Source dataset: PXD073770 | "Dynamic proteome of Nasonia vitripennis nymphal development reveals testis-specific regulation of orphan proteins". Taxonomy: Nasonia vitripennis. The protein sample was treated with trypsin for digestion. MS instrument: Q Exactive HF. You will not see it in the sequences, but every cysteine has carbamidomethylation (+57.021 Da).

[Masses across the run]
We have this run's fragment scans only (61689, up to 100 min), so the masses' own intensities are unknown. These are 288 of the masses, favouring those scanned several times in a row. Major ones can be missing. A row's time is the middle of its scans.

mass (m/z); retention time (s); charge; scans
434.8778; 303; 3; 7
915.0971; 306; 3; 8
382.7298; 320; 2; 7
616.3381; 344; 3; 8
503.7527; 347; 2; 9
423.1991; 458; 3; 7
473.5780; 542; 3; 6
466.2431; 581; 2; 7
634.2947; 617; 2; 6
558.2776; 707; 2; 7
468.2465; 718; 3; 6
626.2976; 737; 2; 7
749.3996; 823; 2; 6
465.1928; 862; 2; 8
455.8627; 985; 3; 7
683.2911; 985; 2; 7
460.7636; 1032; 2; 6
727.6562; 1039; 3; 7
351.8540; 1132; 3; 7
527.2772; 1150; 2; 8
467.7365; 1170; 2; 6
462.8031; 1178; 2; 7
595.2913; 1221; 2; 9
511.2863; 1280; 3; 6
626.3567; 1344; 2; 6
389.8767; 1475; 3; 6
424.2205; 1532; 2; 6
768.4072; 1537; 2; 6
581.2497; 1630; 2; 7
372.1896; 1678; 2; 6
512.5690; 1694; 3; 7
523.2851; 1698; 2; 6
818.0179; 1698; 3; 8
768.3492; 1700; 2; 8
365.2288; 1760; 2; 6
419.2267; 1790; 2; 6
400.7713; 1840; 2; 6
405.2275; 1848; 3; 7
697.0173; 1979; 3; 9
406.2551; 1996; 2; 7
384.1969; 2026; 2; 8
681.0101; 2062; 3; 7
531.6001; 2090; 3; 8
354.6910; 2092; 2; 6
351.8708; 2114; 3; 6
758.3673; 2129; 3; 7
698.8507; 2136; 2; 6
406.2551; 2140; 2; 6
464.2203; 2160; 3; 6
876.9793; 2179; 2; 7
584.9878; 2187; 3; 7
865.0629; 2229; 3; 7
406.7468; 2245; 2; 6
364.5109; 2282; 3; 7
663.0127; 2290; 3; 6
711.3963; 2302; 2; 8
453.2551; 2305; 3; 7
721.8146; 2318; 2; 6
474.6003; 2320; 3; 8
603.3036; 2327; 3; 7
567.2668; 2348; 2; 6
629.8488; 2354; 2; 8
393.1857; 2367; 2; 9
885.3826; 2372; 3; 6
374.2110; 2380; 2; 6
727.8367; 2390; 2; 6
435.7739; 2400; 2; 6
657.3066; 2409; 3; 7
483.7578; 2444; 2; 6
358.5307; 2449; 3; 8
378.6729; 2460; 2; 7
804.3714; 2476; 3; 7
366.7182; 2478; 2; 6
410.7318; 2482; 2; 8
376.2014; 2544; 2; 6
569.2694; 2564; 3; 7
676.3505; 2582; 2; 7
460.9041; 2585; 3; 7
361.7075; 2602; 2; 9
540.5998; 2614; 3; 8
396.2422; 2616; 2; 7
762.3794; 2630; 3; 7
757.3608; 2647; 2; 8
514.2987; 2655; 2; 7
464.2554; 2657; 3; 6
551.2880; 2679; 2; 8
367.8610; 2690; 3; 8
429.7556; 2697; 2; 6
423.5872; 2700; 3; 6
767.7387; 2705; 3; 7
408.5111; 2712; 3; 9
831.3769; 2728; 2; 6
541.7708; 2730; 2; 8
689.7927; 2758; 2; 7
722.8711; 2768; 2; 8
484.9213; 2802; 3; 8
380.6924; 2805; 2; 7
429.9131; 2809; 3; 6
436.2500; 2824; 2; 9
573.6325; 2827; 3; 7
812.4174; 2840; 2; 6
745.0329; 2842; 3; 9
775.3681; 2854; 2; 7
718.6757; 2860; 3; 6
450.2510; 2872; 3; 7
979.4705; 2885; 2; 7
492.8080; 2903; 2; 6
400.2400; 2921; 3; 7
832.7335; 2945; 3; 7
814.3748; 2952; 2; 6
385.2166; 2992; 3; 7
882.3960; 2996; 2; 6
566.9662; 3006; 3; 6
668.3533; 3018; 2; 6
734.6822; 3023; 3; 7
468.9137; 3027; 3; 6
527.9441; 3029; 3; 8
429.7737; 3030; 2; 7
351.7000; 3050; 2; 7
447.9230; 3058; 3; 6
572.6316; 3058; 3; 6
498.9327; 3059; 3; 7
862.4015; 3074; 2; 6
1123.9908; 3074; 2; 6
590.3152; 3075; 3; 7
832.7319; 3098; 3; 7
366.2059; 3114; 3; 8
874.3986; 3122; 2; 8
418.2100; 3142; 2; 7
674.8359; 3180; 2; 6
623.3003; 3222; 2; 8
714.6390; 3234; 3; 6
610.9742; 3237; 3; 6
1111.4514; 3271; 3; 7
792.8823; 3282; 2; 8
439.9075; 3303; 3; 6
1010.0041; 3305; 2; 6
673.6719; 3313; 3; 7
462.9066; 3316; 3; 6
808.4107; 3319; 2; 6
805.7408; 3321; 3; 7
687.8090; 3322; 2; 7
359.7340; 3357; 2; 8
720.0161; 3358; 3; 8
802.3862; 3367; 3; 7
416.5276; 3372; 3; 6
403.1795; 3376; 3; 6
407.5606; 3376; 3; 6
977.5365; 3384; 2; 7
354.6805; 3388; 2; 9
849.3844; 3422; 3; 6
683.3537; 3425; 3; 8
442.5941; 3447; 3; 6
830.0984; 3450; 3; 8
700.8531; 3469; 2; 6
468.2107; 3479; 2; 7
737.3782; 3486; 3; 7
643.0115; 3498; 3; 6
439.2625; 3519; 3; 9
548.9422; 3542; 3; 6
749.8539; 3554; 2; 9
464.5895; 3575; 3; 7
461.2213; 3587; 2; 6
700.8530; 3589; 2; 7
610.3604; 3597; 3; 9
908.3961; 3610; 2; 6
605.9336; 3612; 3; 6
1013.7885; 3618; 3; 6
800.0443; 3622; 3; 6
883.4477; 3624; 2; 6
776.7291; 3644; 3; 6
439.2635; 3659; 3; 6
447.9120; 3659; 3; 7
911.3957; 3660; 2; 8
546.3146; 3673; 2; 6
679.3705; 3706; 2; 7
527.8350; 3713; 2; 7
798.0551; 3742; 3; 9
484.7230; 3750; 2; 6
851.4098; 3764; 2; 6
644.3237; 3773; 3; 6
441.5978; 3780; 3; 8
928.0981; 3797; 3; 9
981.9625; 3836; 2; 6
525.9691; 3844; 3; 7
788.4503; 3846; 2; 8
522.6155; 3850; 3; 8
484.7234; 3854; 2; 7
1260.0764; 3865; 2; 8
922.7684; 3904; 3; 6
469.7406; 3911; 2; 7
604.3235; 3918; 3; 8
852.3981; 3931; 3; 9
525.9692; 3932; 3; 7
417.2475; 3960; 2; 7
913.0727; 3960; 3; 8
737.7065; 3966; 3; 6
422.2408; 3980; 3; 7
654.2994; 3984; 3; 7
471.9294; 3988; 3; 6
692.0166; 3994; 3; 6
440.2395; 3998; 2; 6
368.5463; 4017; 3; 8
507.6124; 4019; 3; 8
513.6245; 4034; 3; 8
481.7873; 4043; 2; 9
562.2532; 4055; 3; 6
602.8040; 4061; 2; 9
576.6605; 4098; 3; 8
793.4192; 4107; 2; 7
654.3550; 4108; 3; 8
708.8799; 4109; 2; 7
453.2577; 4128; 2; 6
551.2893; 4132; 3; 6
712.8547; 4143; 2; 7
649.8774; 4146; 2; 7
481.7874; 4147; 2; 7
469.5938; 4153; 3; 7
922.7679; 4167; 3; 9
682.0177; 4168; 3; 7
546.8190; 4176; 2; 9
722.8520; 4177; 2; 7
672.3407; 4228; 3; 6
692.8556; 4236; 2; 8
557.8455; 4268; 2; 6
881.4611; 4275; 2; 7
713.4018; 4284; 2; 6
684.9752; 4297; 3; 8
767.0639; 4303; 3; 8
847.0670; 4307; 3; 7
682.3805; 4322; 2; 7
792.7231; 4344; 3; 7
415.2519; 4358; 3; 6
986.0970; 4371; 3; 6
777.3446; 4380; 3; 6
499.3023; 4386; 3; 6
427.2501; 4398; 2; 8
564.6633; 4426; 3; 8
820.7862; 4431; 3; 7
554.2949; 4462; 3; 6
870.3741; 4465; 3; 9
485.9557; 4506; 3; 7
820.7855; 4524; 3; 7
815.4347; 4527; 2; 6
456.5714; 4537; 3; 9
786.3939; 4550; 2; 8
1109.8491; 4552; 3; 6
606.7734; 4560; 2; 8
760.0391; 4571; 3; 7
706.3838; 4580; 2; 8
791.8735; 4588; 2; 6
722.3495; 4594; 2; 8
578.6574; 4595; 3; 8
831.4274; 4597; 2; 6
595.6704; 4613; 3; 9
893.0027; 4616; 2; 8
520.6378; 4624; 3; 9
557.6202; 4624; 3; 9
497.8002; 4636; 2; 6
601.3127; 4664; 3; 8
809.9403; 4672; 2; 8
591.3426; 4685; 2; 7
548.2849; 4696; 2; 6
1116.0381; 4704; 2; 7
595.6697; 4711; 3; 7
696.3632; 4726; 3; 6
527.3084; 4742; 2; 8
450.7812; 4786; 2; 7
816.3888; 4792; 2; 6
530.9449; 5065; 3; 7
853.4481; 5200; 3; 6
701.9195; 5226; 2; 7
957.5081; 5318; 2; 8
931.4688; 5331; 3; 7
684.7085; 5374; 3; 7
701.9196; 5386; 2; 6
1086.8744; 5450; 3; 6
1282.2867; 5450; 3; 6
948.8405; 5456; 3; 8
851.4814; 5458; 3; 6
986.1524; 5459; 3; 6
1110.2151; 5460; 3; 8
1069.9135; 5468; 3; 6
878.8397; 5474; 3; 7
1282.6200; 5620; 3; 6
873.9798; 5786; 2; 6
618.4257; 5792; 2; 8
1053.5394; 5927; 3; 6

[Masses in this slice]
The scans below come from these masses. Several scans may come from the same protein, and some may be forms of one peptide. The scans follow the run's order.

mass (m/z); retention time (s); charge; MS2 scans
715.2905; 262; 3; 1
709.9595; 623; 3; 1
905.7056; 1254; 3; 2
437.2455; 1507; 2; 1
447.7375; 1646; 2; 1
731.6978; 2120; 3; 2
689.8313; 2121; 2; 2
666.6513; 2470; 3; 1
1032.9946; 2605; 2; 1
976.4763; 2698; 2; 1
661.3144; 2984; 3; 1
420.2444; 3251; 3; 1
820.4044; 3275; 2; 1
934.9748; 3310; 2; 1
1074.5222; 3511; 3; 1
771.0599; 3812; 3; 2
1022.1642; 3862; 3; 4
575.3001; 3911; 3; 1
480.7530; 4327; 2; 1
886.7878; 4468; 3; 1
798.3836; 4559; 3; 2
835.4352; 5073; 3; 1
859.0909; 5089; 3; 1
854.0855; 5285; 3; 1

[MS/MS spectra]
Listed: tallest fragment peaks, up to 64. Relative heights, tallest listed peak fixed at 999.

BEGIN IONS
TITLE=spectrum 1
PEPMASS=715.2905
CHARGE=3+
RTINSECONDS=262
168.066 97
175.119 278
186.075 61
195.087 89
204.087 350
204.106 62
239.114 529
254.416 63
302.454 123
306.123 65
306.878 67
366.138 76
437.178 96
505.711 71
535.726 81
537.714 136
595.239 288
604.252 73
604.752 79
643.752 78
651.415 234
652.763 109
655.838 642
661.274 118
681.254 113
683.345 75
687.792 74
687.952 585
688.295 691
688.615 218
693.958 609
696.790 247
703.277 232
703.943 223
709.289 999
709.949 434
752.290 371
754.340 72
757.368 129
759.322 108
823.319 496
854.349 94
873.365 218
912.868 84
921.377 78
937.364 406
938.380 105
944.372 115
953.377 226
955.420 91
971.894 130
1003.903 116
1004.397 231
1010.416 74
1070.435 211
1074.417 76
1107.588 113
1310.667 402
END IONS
Fragment annotation: 175.119 (y1+); 239.114 (b2+); 306.123 (b5++); 437.178 (y3+); 535.726 (b9++); 537.714 (y9++); 595.239 (y10++); 604.252 (b10++); 604.752 (b10++ isotope); 652.763 (b11-NH3++); 661.274 (b11++); 681.254 (y5+); 687.792 (b12-H2O++); 693.958 (precursor-CH4SO+++); 696.790 (b12++); 703.277 (y12++); 709.289 (precursor-H2O+++); 752.290 (y6+); 759.322 (y7-CH4SO+); 823.319 (y7+); 854.349 (b15++); 873.365 (y8-CH4SO+); 921.377 (y16-CH4SO++); 937.364 (y8+); 938.380 (b8-NH3+); 944.372 (y16-H2O++); 953.377 (y16++); 955.420 (b8+); 1003.903 (y17++); 1004.397 (y17++ isotope); 1070.435 (b9+); 1074.417 (y9+)
Sequence: HTENEKTDDHNAAEDM[Oxidation]DR (0.99)

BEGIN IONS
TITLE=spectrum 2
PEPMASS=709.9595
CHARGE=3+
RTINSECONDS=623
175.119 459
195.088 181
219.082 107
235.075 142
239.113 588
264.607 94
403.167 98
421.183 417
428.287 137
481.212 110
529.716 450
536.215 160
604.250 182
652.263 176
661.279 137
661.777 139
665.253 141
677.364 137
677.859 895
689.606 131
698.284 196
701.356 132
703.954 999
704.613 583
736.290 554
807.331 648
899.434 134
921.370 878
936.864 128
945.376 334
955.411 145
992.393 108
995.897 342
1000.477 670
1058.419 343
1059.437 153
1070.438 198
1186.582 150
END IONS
Compared with scan 1, the neutral mass is about 15.99 Da lighter. Shared peaks include scan 1's b2+, b8+, b9+, b10++, b11++ and y1+. Shifted by that mass: scan 1's y3+ to 421.183, y5+ to 665.253, y6+ to 736.290, y7+ to 807.331, y8+ to 921.370.
Fragment annotation: 175.119 (y1+); 239.113 (b2+); 421.183 (y3+); 529.716 (y9++); 536.215 (y4+); 604.250 (b10++); 652.263 (b11-H2O++); 661.279 (b11++); 661.777 (b11++ isotope); 665.253 (y5+); 703.954 (precursor-H2O+++); 736.290 (y6+); 807.331 (y7+); 921.370 (y8+); 936.864 (y16-NH3++); 945.376 (y16++); 955.411 (b8+); 995.897 (y17++); 1058.419 (y9+); 1070.438 (b9+)
Sequence: HTENEKTDDHNAAEDMDR (0.99)

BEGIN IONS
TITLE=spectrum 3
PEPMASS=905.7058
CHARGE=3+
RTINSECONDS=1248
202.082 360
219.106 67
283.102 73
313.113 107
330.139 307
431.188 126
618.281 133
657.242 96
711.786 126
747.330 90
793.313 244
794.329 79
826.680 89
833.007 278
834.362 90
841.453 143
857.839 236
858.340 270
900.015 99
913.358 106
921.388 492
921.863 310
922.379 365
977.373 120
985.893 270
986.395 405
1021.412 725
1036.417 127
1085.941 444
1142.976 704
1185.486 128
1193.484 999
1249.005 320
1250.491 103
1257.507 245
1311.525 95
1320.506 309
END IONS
Fragment annotation: 202.082 (b2+); 313.113 (b3-NH3+); 330.139 (b3+); 431.188 (b4+); 618.281 (y5+); 657.242 (b6-NH3+); 711.786 (y12++); 747.330 (y6+); 793.313 (y13++); 834.362 (y7+); 857.839 (y14++); 858.340 (y14++ isotope); 900.015 (precursor-NH3+++); 913.358 (y15-NH3++); 921.388 (y8+); 921.863 (y15++); 977.373 (y16-NH3++); 985.893 (y16++); 986.395 (y16++ isotope); 1021.412 (y17++); 1036.417 (y9+); 1085.941 (y18++); 1142.976 (y19++); 1193.484 (y20++); 1249.005 (y21-NH3++); 1257.507 (y21++)
Sequence: SNQTNEAQQEYRDDDSSEAQEDR (0.99)

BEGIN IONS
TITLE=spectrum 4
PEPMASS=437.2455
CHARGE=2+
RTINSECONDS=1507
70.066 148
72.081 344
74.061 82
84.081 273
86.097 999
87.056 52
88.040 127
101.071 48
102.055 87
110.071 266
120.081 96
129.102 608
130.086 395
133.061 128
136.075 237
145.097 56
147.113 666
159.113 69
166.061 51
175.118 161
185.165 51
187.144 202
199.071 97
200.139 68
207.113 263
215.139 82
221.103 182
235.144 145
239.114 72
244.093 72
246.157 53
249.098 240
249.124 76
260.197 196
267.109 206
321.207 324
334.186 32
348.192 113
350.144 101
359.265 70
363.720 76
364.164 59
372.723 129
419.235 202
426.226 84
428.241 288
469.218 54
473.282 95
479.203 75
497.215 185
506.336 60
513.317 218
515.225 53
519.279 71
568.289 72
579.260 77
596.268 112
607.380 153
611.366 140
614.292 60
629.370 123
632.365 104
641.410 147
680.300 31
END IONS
Fragment annotation: 72.081 (immonium V); 74.061 (immonium T); 84.081 (immonium K-NH3); 86.097 (immonium L/I); 102.055 (a1+); 110.071 (immonium H); 120.081 (immonium F); 129.102 (y1-H2O+); 130.086 (y1-NH3+); 147.113 (y1+); 239.114 (a2+); 249.098 (b2-H2O+); 249.124 (internal TF); 260.197 (y2+); 267.109 (b2+); 348.192 (internal TFV); 350.144 (b3-H2O+); 359.265 (y3+); 363.720 (y6-H2O++); 372.723 (y6++); 428.241 (precursor-H2O++); 497.215 (b4-H2O+); 506.336 (y4+); 515.225 (b4+); 607.380 (y5+); 614.292 (b5+)
Sequence: EHTFVIK (0.99)

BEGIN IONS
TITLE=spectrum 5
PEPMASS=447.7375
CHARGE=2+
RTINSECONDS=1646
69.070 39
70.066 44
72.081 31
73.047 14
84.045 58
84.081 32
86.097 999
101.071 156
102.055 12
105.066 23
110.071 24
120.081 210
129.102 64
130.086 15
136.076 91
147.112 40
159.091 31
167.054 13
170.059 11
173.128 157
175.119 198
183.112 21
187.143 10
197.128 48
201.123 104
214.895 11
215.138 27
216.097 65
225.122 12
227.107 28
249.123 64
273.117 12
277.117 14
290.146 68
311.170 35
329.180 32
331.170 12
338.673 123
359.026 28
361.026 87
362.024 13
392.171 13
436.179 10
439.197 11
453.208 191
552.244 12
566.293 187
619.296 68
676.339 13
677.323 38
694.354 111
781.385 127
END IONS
Fragment annotation: 84.045 (immonium Q-NH3); 86.097 (immonium L/I); 101.071 (immonium Q); 136.076 (immonium Y); 173.128 (a2+); 175.119 (y1+); 183.112 (b2-H2O+); 201.123 (b2+); 216.097 (internal SQ); 273.117 (y2-NH3+); 290.146 (y2+); 311.170 (b3-H2O+); 329.180 (b3+); 338.673 (y5-H2O++); 436.179 (y3-NH3+); 453.208 (y3+); 566.293 (y4+); 676.339 (y5-H2O+); 677.323 (y5-NH3+); 694.354 (y5+); 781.385 (y6+)
Sequence: ISQLYDR (0.99)

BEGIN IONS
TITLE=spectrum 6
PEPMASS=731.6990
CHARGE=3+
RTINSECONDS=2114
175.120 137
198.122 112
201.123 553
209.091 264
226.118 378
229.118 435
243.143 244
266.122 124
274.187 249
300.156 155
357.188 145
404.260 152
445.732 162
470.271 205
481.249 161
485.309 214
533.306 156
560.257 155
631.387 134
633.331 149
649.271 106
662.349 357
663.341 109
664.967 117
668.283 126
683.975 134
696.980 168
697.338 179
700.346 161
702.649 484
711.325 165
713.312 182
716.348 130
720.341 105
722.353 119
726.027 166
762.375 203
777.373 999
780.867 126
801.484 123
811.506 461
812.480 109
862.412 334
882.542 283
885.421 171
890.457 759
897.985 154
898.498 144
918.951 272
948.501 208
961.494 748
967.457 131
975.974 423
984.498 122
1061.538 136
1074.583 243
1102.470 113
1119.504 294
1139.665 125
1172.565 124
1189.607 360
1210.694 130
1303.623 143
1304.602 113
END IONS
Fragment annotation: 226.118 (b2-NH3+); 243.143 (b2+); 357.188 (b3+); 404.260 (y3+); 445.732 (y7++); 470.271 (b4+); 481.249 (y8++); 533.306 (y4+); 560.257 (b9++); 633.331 (b5+); 662.349 (y5+); 700.346 (b12-NH3++); 716.348 (y12++); 726.027 (precursor-NH3+++); 762.375 (b6+); 777.373 (y6+); 780.867 (y13++); 862.412 (y14++); 890.457 (y7+); 918.951 (y15++); 961.494 (y8+); 967.457 (y16-NH3++); 975.974 (y16++); 1074.583 (y9+); 1102.470 (b9-NH3+); 1119.504 (b9+); 1172.565 (y10-NH3+); 1189.607 (y10+); 1303.623 (b11+)
Sequence: NKNLYENQDLAIDEETRK (0.99)
Probably co-isolated: DLATGNNNGQASAVAPTKPQIK (3+), giving 229.118 (b2+); 300.156 (b3+); 485.309 (y4+); 811.506 (y7+); 882.542 (y8+)

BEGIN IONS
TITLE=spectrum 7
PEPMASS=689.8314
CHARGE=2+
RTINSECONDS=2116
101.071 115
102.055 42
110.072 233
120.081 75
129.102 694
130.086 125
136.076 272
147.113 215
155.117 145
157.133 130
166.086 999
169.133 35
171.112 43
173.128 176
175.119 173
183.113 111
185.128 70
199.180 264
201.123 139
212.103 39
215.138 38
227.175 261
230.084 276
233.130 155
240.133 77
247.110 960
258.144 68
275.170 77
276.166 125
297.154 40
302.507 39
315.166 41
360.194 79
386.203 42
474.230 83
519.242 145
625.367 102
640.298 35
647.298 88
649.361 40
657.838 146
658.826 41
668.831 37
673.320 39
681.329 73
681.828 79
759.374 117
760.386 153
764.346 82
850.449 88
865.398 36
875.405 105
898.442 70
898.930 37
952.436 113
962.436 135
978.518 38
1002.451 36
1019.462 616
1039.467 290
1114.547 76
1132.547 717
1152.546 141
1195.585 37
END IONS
Fragment annotation: 101.071 (immonium Q); 102.055 (immonium E); 129.102 (y1-H2O+); 130.086 (y1-NH3+); 147.113 (y1+); 183.113 (b2-CH4SO+); 247.110 (b2+); 258.144 (y2-NH3+); 275.170 (y2+); 360.194 (b3+); 386.203 (y3-H2O+); 519.242 (y4+); 640.298 (y11++); 647.298 (y5+); 760.386 (y6+); 875.405 (y7+); 962.436 (y8+); 1019.462 (y9+); 1132.547 (y10+)
Sequence: VM[Oxidation]IGSDLQDEQK (0.99)

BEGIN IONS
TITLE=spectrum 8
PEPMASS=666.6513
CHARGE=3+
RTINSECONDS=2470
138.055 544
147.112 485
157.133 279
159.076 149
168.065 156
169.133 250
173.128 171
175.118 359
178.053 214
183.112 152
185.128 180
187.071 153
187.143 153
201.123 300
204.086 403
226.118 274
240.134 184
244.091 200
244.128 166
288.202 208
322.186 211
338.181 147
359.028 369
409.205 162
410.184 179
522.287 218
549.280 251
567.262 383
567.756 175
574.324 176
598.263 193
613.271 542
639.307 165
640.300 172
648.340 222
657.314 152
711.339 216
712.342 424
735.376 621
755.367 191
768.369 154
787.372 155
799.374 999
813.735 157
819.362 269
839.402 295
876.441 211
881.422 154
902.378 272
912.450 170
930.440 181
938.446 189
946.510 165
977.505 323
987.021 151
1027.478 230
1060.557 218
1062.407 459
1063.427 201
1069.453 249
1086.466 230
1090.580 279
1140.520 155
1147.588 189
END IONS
Fragment annotation: 175.118 (y1+); 240.134 (b2-NH3+); 244.091 (internal AGD); 338.181 (y2+); 549.280 (y4-CH4SO+); 613.271 (y4+); 639.307 (b6-H2O+); 648.340 (y5-CH4SO+); 657.314 (b6+); 712.342 (y5+); 735.376 (y6-CH4SO+); 799.374 (y6+); 912.450 (y7+); 1027.478 (y8+); 1086.466 (b11+)
Sequence: QKDADVAGDADISVQM[Oxidation]YR (0.90)
Probably co-isolated: DKLNNQVLFDK (2+), giving 147.112 (y1+); 244.128 (b2+); 409.205 (y3+); 522.287 (y4+); 977.505 (y8+); 1090.580 (y9+)

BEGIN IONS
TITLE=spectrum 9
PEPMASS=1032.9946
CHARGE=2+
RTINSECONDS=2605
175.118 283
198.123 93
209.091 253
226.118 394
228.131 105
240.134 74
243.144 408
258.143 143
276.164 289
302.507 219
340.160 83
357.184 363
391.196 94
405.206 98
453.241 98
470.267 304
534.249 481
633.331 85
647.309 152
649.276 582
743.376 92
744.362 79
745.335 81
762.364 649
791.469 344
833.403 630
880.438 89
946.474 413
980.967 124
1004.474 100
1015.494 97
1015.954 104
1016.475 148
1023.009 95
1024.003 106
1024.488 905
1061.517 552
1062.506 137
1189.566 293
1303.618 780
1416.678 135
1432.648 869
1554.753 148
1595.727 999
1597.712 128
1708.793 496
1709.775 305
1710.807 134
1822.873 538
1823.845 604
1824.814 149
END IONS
Relative to scan 6, the neutral mass is about 128.10 Da lighter. The peaks in common include scan 6's b2+, b3+, b4+, b5+, b6+ and b11+. Moved by the same mass: that scan's y3+ to 276.164 (y2+ here), y4+ to 405.206 (y3+ here), y5+ to 534.249 (y4+ here), y6+ to 649.276 (y5+ here), y8+ to 833.403 (y7+ here).
Fragment annotation: 175.118 (y1+); 226.118 (b2-NH3+); 228.131 (internal NL); 243.144 (b2+); 276.164 (y2+); 340.160 (b3-NH3+); 357.184 (b3+); 391.196 (internal NLY); 405.206 (y3+); 453.241 (b4-NH3+); 470.267 (b4+); 534.249 (y4+); 633.331 (b5+); 649.276 (y5+); 744.362 (b6-H2O+); 745.335 (y6-NH3+); 762.364 (b6+); 833.403 (y7+); 946.474 (y8+); 1004.474 (b8+); 1024.488 (precursor-NH3++); 1061.517 (y9+); 1189.566 (y10+); 1303.618 (b11+); 1432.648 (y12+); 1595.727 (y13+); 1708.793 (y14+)
Sequence: NKNLYENQDLAIDEETR (0.99)

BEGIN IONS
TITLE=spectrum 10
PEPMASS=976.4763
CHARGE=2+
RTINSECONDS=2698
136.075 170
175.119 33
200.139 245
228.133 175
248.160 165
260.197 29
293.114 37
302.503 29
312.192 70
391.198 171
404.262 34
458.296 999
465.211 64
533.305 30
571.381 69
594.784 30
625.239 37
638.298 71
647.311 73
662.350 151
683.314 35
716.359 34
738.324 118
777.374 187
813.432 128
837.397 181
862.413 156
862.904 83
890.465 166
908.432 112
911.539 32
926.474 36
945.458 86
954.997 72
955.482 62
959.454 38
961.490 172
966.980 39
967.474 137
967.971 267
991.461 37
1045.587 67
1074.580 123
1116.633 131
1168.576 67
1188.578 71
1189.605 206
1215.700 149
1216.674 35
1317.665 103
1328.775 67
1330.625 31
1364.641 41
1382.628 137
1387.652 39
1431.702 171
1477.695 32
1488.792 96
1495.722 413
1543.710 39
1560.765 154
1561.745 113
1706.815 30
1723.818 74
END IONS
Fragment annotation: 136.075 (immonium Y); 200.139 (a2+); 228.133 (b2+); 391.198 (b3+); 404.262 (y3+); 533.305 (y4+); 662.350 (y5+); 716.359 (y12++); 777.374 (y6+); 862.413 (y14++); 890.465 (y7+); 961.490 (y8+); 966.980 (precursor-H2O++); 967.474 (precursor-NH3++); 967.971 (precursor-NH3++ isotope); 1074.580 (y9+); 1189.605 (y10+); 1317.665 (y11+); 1431.702 (y12+); 1543.710 (y13-NH3+); 1560.765 (y13+); 1723.818 (y14+)
Sequence: NLYENQDLAIDEETRK as its M+1 isotope (0.99)

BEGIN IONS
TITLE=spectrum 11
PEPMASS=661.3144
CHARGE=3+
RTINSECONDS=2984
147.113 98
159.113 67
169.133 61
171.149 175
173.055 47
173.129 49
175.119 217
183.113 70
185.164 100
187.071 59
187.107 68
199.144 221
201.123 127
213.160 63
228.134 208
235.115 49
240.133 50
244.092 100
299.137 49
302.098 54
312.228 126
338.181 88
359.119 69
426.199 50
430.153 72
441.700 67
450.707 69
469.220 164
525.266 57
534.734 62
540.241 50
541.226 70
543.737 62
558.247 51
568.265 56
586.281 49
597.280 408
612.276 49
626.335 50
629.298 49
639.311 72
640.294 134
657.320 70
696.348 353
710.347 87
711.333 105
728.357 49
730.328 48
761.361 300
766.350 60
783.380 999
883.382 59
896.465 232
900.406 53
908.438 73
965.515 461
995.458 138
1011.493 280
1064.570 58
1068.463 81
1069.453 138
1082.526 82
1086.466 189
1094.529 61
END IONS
Relative to scan 8, the neutral mass is about 16.01 Da lighter. The peaks in common include scan 8's b6+, b11+, y1+ and y2+. Shifted by that mass: scan 8's y5+ to 696.348, y6+ to 783.380.
Fragment annotation: 159.113 (internal SV-CO); 173.055 (internal GD); 173.129 (internal IS-CO); 175.119 (y1+); 183.113 (internal IS-H2O); 187.071 (internal DA); 187.107 (internal SV); 201.123 (internal IS); 228.134 (internal VQ); 235.115 (y3++); 240.133 (b2-NH3+); 244.092 (internal AGD); 302.098 (internal DAD); 338.181 (y2+); 359.119 (internal GDAD); 426.199 (b4-NH3+); 441.700 (b9-H2O++); 450.707 (b9++); 469.220 (y3+); 534.734 (b11-H2O++); 540.241 (b5-H2O+); 541.226 (b5-NH3+); 543.737 (b11++); 558.247 (b5+); 597.280 (y4+); 639.311 (b6-H2O+); 640.294 (b6-NH3+); 657.320 (b6+); 696.348 (y5+); 710.347 (b7-H2O+); 711.333 (b7-NH3+); 728.357 (b7+); 761.361 (y14-H2O++); 766.350 (y6-NH3+); 783.380 (y6+); 883.382 (b9-NH3+); 896.465 (y7+); 900.406 (b9+); 1011.493 (y8+); 1068.463 (b11-H2O+); 1069.453 (b11-NH3+); 1082.526 (y9+); 1086.466 (b11+)
Sequence: QKDADVAGDADISVQMYR (0.99)

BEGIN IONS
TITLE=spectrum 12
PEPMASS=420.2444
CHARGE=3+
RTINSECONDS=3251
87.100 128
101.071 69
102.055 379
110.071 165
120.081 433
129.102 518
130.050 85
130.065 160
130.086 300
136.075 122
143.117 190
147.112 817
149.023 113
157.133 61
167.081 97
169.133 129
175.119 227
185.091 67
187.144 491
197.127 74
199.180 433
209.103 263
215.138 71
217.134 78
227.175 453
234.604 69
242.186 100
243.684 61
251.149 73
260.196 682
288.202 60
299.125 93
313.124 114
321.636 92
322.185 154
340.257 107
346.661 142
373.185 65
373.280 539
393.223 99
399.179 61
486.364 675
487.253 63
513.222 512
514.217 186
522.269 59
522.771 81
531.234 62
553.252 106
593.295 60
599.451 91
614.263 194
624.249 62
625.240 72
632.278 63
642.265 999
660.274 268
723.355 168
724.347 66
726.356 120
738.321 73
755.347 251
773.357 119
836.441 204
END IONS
Fragment annotation: 102.055 (a1+); 129.102 (y1-H2O+); 130.086 (y1-NH3+); 147.112 (y1+); 187.144 (y3++); 199.180 (internal LI-CO); 227.175 (internal LI); 242.186 (y2-H2O+); 243.684 (y4++); 260.196 (y2+); 321.636 (b5-H2O++); 340.257 (internal LIL); 373.280 (y3+); 399.179 (b3-H2O+); 486.364 (y4+); 513.222 (b4-H2O+); 531.234 (b4+); 599.451 (y5+); 632.278 (a5+); 642.265 (b5-H2O+); 660.274 (b5+); 755.347 (b6-H2O+); 773.357 (b6+)
Sequence: EMRNELILLK (0.99)
Probably co-isolated: TIAHLGLCAFR (3+), giving 175.119 (y1+); 215.138 (b2+); 322.185 (y2+); 393.223 (y3+); 553.252 (y4+); 723.355 (y6+); 836.441 (y7+)

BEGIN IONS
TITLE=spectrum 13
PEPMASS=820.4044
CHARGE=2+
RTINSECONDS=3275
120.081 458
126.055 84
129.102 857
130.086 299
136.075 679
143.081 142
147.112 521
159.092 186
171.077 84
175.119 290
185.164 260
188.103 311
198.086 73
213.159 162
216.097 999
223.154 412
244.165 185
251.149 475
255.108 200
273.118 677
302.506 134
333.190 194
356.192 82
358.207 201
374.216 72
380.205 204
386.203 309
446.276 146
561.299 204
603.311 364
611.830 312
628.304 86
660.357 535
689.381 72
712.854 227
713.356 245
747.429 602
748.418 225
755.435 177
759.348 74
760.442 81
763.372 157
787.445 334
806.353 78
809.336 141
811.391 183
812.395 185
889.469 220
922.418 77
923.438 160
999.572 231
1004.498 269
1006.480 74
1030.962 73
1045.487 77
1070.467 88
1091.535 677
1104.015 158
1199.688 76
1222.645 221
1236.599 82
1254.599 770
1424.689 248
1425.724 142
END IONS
Fragment annotation: 129.102 (y1-H2O+); 130.086 (y1-NH3+); 136.075 (immonium Y); 147.112 (y1+); 159.092 (immonium W); 188.103 (a2+); 198.086 (b2-H2O+); 216.097 (b2+); 255.108 (b3-H2O+); 273.118 (b3+); 333.190 (y2+); 358.207 (a4+); 386.203 (b4+); 446.276 (y3+); 561.299 (y4+); 712.854 (y12++); 713.356 (y12++ isotope); 760.442 (y6+); 763.372 (y13++); 811.391 (precursor-H2O++); 889.469 (y7+); 1004.498 (y8+); 1091.535 (y9+); 1236.599 (y10-H2O+); 1254.599 (y10+); 1424.689 (y12+)
Sequence: NTGLYSDEAKDLWK (0.99)

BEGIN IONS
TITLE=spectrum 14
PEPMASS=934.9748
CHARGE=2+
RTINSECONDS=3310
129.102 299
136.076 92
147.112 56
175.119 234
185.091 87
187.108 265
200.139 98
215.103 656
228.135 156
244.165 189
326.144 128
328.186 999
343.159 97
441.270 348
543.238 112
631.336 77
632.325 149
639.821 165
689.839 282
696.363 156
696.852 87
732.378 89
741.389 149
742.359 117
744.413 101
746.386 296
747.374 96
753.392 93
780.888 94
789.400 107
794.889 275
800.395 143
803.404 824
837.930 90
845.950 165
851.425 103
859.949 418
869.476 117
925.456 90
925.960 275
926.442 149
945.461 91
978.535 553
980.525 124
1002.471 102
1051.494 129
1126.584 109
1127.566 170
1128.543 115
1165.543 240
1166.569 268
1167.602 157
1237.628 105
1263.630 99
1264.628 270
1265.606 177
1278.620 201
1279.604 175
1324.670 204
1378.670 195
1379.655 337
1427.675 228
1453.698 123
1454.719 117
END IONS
Fragment annotation: 136.076 (immonium Y); 175.119 (y1+); 200.139 (b2+); 789.400 (y6+); 803.404 (b7-NH3+); 925.960 (precursor-H2O++); 1237.628 (a11+); 1265.606 (b11+)
Sequence: KAEQSLYYPNACRLR (0.40); alternatively something unlisted (0.60)

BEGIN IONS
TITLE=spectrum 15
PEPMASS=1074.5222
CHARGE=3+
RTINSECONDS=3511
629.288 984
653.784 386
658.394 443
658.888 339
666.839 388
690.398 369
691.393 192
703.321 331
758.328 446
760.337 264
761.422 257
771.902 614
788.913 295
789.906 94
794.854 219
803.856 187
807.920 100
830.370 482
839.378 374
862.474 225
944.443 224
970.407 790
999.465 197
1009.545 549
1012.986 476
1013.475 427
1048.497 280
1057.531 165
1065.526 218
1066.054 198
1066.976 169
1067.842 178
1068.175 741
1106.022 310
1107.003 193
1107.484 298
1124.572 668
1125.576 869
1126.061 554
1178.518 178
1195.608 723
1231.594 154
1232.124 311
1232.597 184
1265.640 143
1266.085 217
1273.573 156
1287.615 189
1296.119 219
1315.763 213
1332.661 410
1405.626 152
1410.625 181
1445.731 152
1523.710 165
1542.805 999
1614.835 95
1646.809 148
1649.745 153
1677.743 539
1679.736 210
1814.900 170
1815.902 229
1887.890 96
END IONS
Fragment annotation: 629.288 (b5+); 653.784 (b11++); 666.839 (y12++); 690.398 (y6+); 703.321 (b12++); 758.328 (b6+); 760.337 (b13++); 761.422 (y7+); 771.902 (y14++); 794.854 (b14-H2O++); 803.856 (b14++); 830.370 (b15-H2O++); 839.378 (b15++); 862.474 (y8+); 944.443 (b17++); 970.407 (b8+); 1009.545 (y9+); 1012.986 (b18++); 1048.497 (b19++); 1067.842 (precursor-H2O+++); 1068.175 (precursor-NH3+++); 1106.022 (b20++); 1107.484 (b9+); 1124.572 (y10+); 1125.576 (y21++); 1178.518 (b10+); 1195.608 (y11+); 1231.594 (y23++); 1287.615 (y24-NH3++); 1296.119 (y24++); 1332.661 (y12+); 1405.626 (b12+); 1445.731 (y13+); 1523.710 (y28-NH3++); 1542.805 (y14+); 1649.745 (a15+); 1677.743 (b15+); 1814.900 (y17+); 1815.902 (y17+ isotope); 1887.890 (b17+)
Sequence: REEVDEPDHAQVNSAPLHADFTAPTAFVR as its M+2 isotope (0.99)

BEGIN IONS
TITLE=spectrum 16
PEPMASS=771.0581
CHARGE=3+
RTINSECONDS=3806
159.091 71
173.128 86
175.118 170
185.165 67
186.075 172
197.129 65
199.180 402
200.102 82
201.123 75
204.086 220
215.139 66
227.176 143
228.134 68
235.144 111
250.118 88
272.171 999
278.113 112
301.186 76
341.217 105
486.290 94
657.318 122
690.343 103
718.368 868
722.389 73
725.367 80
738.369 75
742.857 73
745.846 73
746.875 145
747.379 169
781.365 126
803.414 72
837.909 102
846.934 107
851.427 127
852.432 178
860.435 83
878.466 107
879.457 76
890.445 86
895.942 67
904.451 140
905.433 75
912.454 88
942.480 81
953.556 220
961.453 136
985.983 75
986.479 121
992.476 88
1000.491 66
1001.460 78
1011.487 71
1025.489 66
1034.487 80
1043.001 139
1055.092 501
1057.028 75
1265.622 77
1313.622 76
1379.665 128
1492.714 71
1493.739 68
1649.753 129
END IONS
Fragment annotation: 199.180 (a2+); 227.176 (b2+); 228.134 (internal VAG); 301.186 (y3+); 341.217 (b3+); 690.343 (y13++); 722.389 (y7+); 738.369 (y14-NH3++); 746.875 (y14++); 747.379 (y14++ isotope); 803.414 (y15++); 846.934 (y16++); 851.427 (y8+); 895.942 (y17-NH3++); 904.451 (y17++); 985.983 (y18++); 986.479 (y18++ isotope); 1025.489 (b19-H2O++); 1034.487 (y19-NH3++); 1043.001 (y19++); 1265.622 (y12+); 1379.665 (y13+)
Sequence: LINYDSILNSNNVEHNVAGPK (0.99)

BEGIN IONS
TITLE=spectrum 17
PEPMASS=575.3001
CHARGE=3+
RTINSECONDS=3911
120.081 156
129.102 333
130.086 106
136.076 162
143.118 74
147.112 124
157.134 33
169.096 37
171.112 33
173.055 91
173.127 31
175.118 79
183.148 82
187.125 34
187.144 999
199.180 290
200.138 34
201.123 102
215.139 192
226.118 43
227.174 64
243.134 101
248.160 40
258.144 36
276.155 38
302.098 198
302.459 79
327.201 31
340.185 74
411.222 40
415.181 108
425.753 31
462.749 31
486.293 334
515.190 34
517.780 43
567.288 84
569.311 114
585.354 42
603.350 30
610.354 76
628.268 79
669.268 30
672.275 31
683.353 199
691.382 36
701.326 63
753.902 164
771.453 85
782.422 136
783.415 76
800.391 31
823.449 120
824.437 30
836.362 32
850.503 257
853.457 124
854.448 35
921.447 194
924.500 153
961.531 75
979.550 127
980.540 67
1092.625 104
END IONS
Fragment annotation: 175.118 (y1+); 276.155 (y5-H2O++); 462.749 (y9++); 569.311 (y5+); 683.353 (y6+); 701.326 (b7+); 782.422 (y7+); 800.391 (b8+); 853.457 (y8+); 924.500 (y9+)
Sequence: CPSIATAVAAVNSLHGR (0.90)

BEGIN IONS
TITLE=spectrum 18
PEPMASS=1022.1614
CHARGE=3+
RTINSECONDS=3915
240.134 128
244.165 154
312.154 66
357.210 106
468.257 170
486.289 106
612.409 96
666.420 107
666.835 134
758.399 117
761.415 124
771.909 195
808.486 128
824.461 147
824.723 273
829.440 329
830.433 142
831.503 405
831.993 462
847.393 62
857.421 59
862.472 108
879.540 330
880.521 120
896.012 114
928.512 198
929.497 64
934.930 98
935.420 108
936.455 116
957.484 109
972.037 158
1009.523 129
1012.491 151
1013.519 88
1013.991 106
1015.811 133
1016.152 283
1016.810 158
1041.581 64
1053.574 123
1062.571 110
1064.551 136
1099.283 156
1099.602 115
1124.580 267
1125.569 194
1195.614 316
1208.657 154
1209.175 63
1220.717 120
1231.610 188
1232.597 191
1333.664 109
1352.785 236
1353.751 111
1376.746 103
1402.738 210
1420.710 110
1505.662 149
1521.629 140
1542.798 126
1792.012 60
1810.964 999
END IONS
Fragment annotation: 666.835 (y12++); 771.909 (y14++); 862.472 (y8+); 934.930 (b17++); 957.484 (y18++); 1015.811 (precursor-H2O+++); 1016.152 (precursor-NH3+++); 1124.580 (y10+); 1125.569 (y21++); 1195.614 (y11+); 1231.610 (y23++); 1521.629 (b14+); 1542.798 (y14+)
Sequence: EEVDEPDHAQVNSAPLHADFTAPTAFVR as its M+1 isotope (0.90)

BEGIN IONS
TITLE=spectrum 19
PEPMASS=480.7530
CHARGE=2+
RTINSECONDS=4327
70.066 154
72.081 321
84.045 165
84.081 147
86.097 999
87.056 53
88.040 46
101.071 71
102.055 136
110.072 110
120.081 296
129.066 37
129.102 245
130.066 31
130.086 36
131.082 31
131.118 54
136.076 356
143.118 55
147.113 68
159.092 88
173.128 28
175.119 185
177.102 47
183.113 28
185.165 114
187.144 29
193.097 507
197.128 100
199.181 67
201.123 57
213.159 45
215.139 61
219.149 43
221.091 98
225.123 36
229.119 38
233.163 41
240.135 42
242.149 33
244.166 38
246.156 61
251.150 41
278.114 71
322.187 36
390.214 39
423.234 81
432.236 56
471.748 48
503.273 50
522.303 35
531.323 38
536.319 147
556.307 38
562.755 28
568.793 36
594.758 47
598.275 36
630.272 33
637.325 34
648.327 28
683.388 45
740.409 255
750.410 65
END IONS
Fragment annotation: 86.097 (immonium L/I); 120.081 (immonium F); 136.076 (immonium Y); 175.119 (y1+); 187.144 (internal LT-CO); 193.097 (a2+); 197.128 (internal LT-H2O); 215.139 (internal LT); 221.091 (b2+); 278.114 (b3+); 322.187 (y2+); 423.234 (y3+); 471.748 (precursor-H2O++); 536.319 (y4+); 683.388 (y5+); 740.409 (y6+)
Sequence: GYGFLTFR (0.99)

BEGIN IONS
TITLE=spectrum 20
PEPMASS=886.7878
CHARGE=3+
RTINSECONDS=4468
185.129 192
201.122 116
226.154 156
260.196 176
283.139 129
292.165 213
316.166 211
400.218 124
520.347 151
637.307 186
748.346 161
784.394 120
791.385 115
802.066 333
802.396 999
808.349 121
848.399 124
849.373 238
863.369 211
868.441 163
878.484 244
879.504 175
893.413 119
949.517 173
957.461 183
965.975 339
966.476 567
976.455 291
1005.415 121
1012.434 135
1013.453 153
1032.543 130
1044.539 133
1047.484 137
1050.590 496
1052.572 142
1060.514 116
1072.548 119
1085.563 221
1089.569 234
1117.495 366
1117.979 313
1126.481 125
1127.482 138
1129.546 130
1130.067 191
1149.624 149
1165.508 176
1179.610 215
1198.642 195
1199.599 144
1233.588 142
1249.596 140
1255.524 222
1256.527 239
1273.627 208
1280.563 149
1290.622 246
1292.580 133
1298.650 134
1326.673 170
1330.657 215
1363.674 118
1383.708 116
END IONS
Fragment annotation: 637.307 (y11++); 748.346 (y6+); 784.394 (b15++); 863.369 (y7+); 976.455 (y8+); 1085.563 (b10+); 1198.642 (b11+); 1273.627 (y11+); 1330.657 (y12+); 1383.708 (b13+)
Sequence: VGNVTERTDLIQGPSLLDTDELDR as its M+2 isotope (0.90)

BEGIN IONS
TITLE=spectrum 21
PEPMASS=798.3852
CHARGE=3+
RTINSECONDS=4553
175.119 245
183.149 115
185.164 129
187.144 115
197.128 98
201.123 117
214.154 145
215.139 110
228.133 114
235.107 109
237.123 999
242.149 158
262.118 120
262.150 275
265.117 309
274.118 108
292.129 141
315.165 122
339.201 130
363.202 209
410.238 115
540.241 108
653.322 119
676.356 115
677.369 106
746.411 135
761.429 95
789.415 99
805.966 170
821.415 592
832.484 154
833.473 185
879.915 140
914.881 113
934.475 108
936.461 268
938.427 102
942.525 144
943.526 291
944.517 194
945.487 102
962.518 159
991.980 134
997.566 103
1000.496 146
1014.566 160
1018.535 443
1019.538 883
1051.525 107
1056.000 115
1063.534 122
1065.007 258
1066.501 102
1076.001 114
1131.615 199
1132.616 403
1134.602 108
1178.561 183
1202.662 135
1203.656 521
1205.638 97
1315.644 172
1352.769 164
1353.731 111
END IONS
Fragment annotation: 175.119 (y1+); 237.123 (a2+); 262.150 (y2+); 265.117 (b2+); 315.165 (internal LNS); 540.241 (y4+); 653.322 (y5+); 821.415 (y7+); 879.915 (y15++); 936.461 (y16++); 991.980 (y17-NH3++); 1000.496 (y17++); 1056.000 (y18-H2O++); 1063.534 (y9+); 1065.007 (y18++); 1066.501 (b18++); 1178.561 (y10+); 1315.644 (y11+)
Sequence: TYEQLNSELHDELPALYDSR (0.90)
Probably co-isolated: FSGVALGEACTIVIR (2+), giving 235.107 (b2+); 292.129 (b3+); 761.429 (y6+); 1018.535 (y9+); 1131.615 (y10+); 1202.662 (y11+)

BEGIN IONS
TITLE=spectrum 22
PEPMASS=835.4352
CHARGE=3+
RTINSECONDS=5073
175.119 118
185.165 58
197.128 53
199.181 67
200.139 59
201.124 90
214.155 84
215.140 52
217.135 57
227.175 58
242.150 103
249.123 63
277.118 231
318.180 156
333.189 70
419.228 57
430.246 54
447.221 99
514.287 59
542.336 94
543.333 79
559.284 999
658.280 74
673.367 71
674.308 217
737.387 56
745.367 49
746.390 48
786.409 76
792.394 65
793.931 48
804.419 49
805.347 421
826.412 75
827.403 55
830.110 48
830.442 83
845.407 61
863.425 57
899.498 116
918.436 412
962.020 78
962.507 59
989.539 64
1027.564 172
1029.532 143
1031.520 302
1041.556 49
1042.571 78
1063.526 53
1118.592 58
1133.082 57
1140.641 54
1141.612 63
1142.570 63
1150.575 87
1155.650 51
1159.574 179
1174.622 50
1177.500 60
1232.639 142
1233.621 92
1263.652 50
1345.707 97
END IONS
Fragment annotation: 175.119 (y1+); 199.181 (internal LI-CO); 214.155 (internal IQ-CO); 227.175 (internal LI); 242.150 (internal IQ); 249.123 (internal FE-CO); 277.118 (internal FE); 318.180 (b3+); 333.189 (y3+); 419.228 (a4+); 430.246 (internal PFGK); 447.221 (b4+); 559.284 (y5+); 673.367 (b12++); 674.308 (y6+); 737.387 (b13++); 793.931 (b14++); 805.347 (y7+); 918.436 (y8+); 989.539 (b9+); 1029.532 (y18++); 1031.520 (y9+); 1118.592 (b10+); 1142.570 (y10-NH3+); 1159.574 (y10+); 1232.639 (b11+); 1345.707 (b12+)
Sequence: GIFEPFGKIENIQLIMDPETGR (0.99)

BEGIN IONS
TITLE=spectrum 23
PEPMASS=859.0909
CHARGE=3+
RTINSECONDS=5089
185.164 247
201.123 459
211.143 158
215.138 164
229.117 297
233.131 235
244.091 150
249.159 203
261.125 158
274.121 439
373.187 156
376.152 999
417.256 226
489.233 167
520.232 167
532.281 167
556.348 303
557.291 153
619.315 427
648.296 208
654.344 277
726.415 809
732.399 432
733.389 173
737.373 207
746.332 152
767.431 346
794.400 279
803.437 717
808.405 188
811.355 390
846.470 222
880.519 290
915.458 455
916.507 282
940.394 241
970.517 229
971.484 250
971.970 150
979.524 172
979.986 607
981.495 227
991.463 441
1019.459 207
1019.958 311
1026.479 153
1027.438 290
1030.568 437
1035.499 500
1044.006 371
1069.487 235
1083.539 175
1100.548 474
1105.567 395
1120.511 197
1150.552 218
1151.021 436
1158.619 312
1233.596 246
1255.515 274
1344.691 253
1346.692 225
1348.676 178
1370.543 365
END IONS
Fragment annotation: 201.123 (a2+); 229.117 (b2+); 233.131 (internal LM[Oxidation]-CO); 244.091 (internal EN); 261.125 (internal LM[Oxidation]); 376.152 (b3+); 417.256 (y3+); 489.233 (b4+); 532.281 (y4+); 619.315 (y5+); 732.399 (y6+); 737.373 (y12++); 746.332 (b6+); 794.400 (y13++); 803.437 (y7+); 915.458 (y15++); 916.507 (y8+); 971.484 (y16-NH3++); 979.986 (y16++); 1030.568 (y9+); 1035.499 (y17-NH3++); 1044.006 (y17++); 1100.548 (y18++); 1158.619 (y10+); 1344.691 (y11+)
Sequence: DLM[Oxidation]LQELENEWQNLALSDKNR (0.99)

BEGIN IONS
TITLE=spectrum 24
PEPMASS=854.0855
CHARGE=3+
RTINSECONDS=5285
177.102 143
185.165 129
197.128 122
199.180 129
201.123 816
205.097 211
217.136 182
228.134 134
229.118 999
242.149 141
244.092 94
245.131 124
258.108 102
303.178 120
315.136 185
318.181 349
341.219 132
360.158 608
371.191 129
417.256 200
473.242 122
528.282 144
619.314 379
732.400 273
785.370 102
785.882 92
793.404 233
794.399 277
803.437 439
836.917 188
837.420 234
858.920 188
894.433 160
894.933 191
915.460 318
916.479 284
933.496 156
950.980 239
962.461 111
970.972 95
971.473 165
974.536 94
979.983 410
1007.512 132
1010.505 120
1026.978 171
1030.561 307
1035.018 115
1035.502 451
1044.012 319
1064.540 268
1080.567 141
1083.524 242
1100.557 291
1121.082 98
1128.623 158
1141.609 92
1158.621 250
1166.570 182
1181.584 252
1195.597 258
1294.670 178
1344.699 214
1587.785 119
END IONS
Fragment annotation: 201.123 (a2+); 217.136 (internal LM-CO); 228.134 (internal NL); 229.118 (b2+); 242.149 (internal LQ); 244.092 (internal EN); 245.131 (internal LM); 258.108 (internal QE); 360.158 (b3+); 371.191 (internal LQE); 417.256 (y3+); 473.242 (b4+); 619.314 (y5+); 732.400 (y6+); 785.882 (y13-NH3++); 794.399 (y13++); 803.437 (y7+); 858.920 (y14++); 915.460 (y15++); 970.972 (y16-H2O++); 971.473 (y16-NH3++); 979.983 (y16++); 1030.561 (y9+); 1035.502 (y17-NH3++); 1044.012 (y17++); 1100.557 (y18++); 1158.621 (y10+); 1344.699 (y11+); 1587.785 (y13+)
Sequence: DLMLQELENEWQNLALSDKNR as its M+1 isotope (0.98)

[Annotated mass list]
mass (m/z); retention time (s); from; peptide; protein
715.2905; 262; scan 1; HTENEKTDDHNAAEDM[Oxidation]DR; Uncharacterized protein (A0A7M7H8W7)
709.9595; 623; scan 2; HTENEKTDDHNAAEDMDR; Uncharacterized protein (A0A7M7H8W7)
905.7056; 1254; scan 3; SNQTNEAQQEYRDDDSSEAQEDR; Uncharacterized protein (A0A7M7H8W7)
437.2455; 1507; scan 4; EHTFVIK; Uncharacterized protein (A0A7M7H8W7)
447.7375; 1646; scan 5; ISQLYDR; Uncharacterized protein (A0A7M7H8W7)
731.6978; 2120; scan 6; NKNLYENQDLAIDEETRK; Uncharacterized protein (A0A7M7H8W7)
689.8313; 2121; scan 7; VM[Oxidation]IGSDLQDEQK; Uncharacterized protein (A0A7M7H8W7)
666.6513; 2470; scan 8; QKDADVAGDADISVQM[Oxidation]YR; Uncharacterized protein (A0A7M7H8W7)
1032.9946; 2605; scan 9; NKNLYENQDLAIDEETR; Uncharacterized protein (A0A7M7H8W7)
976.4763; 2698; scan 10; NLYENQDLAIDEETRK as its M+1 isotope; Uncharacterized protein (A0A7M7H8W7)
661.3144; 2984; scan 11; QKDADVAGDADISVQMYR; Uncharacterized protein (A0A7M7H8W7)
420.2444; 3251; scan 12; EMRNELILLK; Uncharacterized protein (A0A7M7H8W7)
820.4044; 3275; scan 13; NTGLYSDEAKDLWK; Uncharacterized protein (A0A7M7H8W7)
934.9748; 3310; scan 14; KAEQSLYYPNACRLR (only a guess); Uncharacterized protein (A0A7M7H8W7), if the peptide is right
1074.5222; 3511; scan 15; REEVDEPDHAQVNSAPLHADFTAPTAFVR as its M+2 isotope; Uncharacterized protein (A0A7M7H8W7)
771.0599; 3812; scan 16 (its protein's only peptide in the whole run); LINYDSILNSNNVEHNVAGPK; Protein lin-10 (A0A7M7PXZ7) (rests on one peptide)
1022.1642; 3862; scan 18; EEVDEPDHAQVNSAPLHADFTAPTAFVR as its M+1 isotope; Uncharacterized protein (A0A7M7H8W7)
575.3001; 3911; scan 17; CPSIATAVAAVNSLHGR; RRM domain-containing protein (A0A7M7QA77)
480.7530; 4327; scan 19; GYGFLTFR; RRM domain-containing protein (A0A7M7QA77)
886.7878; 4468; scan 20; VGNVTERTDLIQGPSLLDTDELDR as its M+2 isotope; RRM domain-containing protein (A0A7M7QA77)
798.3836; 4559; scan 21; TYEQLNSELHDELPALYDSR; Endophilin-A (A0A7M7GEB0)
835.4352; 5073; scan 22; GIFEPFGKIENIQLIMDPETGR; RRM domain-containing protein (A0A7M7QA77)
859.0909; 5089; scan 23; DLM[Oxidation]LQELENEWQNLALSDKNR; Uncharacterized protein (A0A7M7H8W7)
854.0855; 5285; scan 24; DLMLQELENEWQNLALSDKNR as its M+1 isotope; Uncharacterized protein (A0A7M7H8W7)

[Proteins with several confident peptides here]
- Scans 1, 2, 3, 4, 5, 6, 7, 8, 9, 10, 11, 12, 13, 15, 18, 23 and 24: 14 peptides of Uncharacterized protein (A0A7M7H8W7). These scans cover residues 283-305, 335-381, 389-406, 424-430, 441-468, 489-502 and 521-560 of its 581 residues. Scan 14 may belong here too.
- Scans 17, 19, 20 and 22: 4 peptides of RRM domain-containing protein (A0A7M7QA77). These scans cover residues 302-323, 326-333, 357-380 and 489-505 of its 545 residues.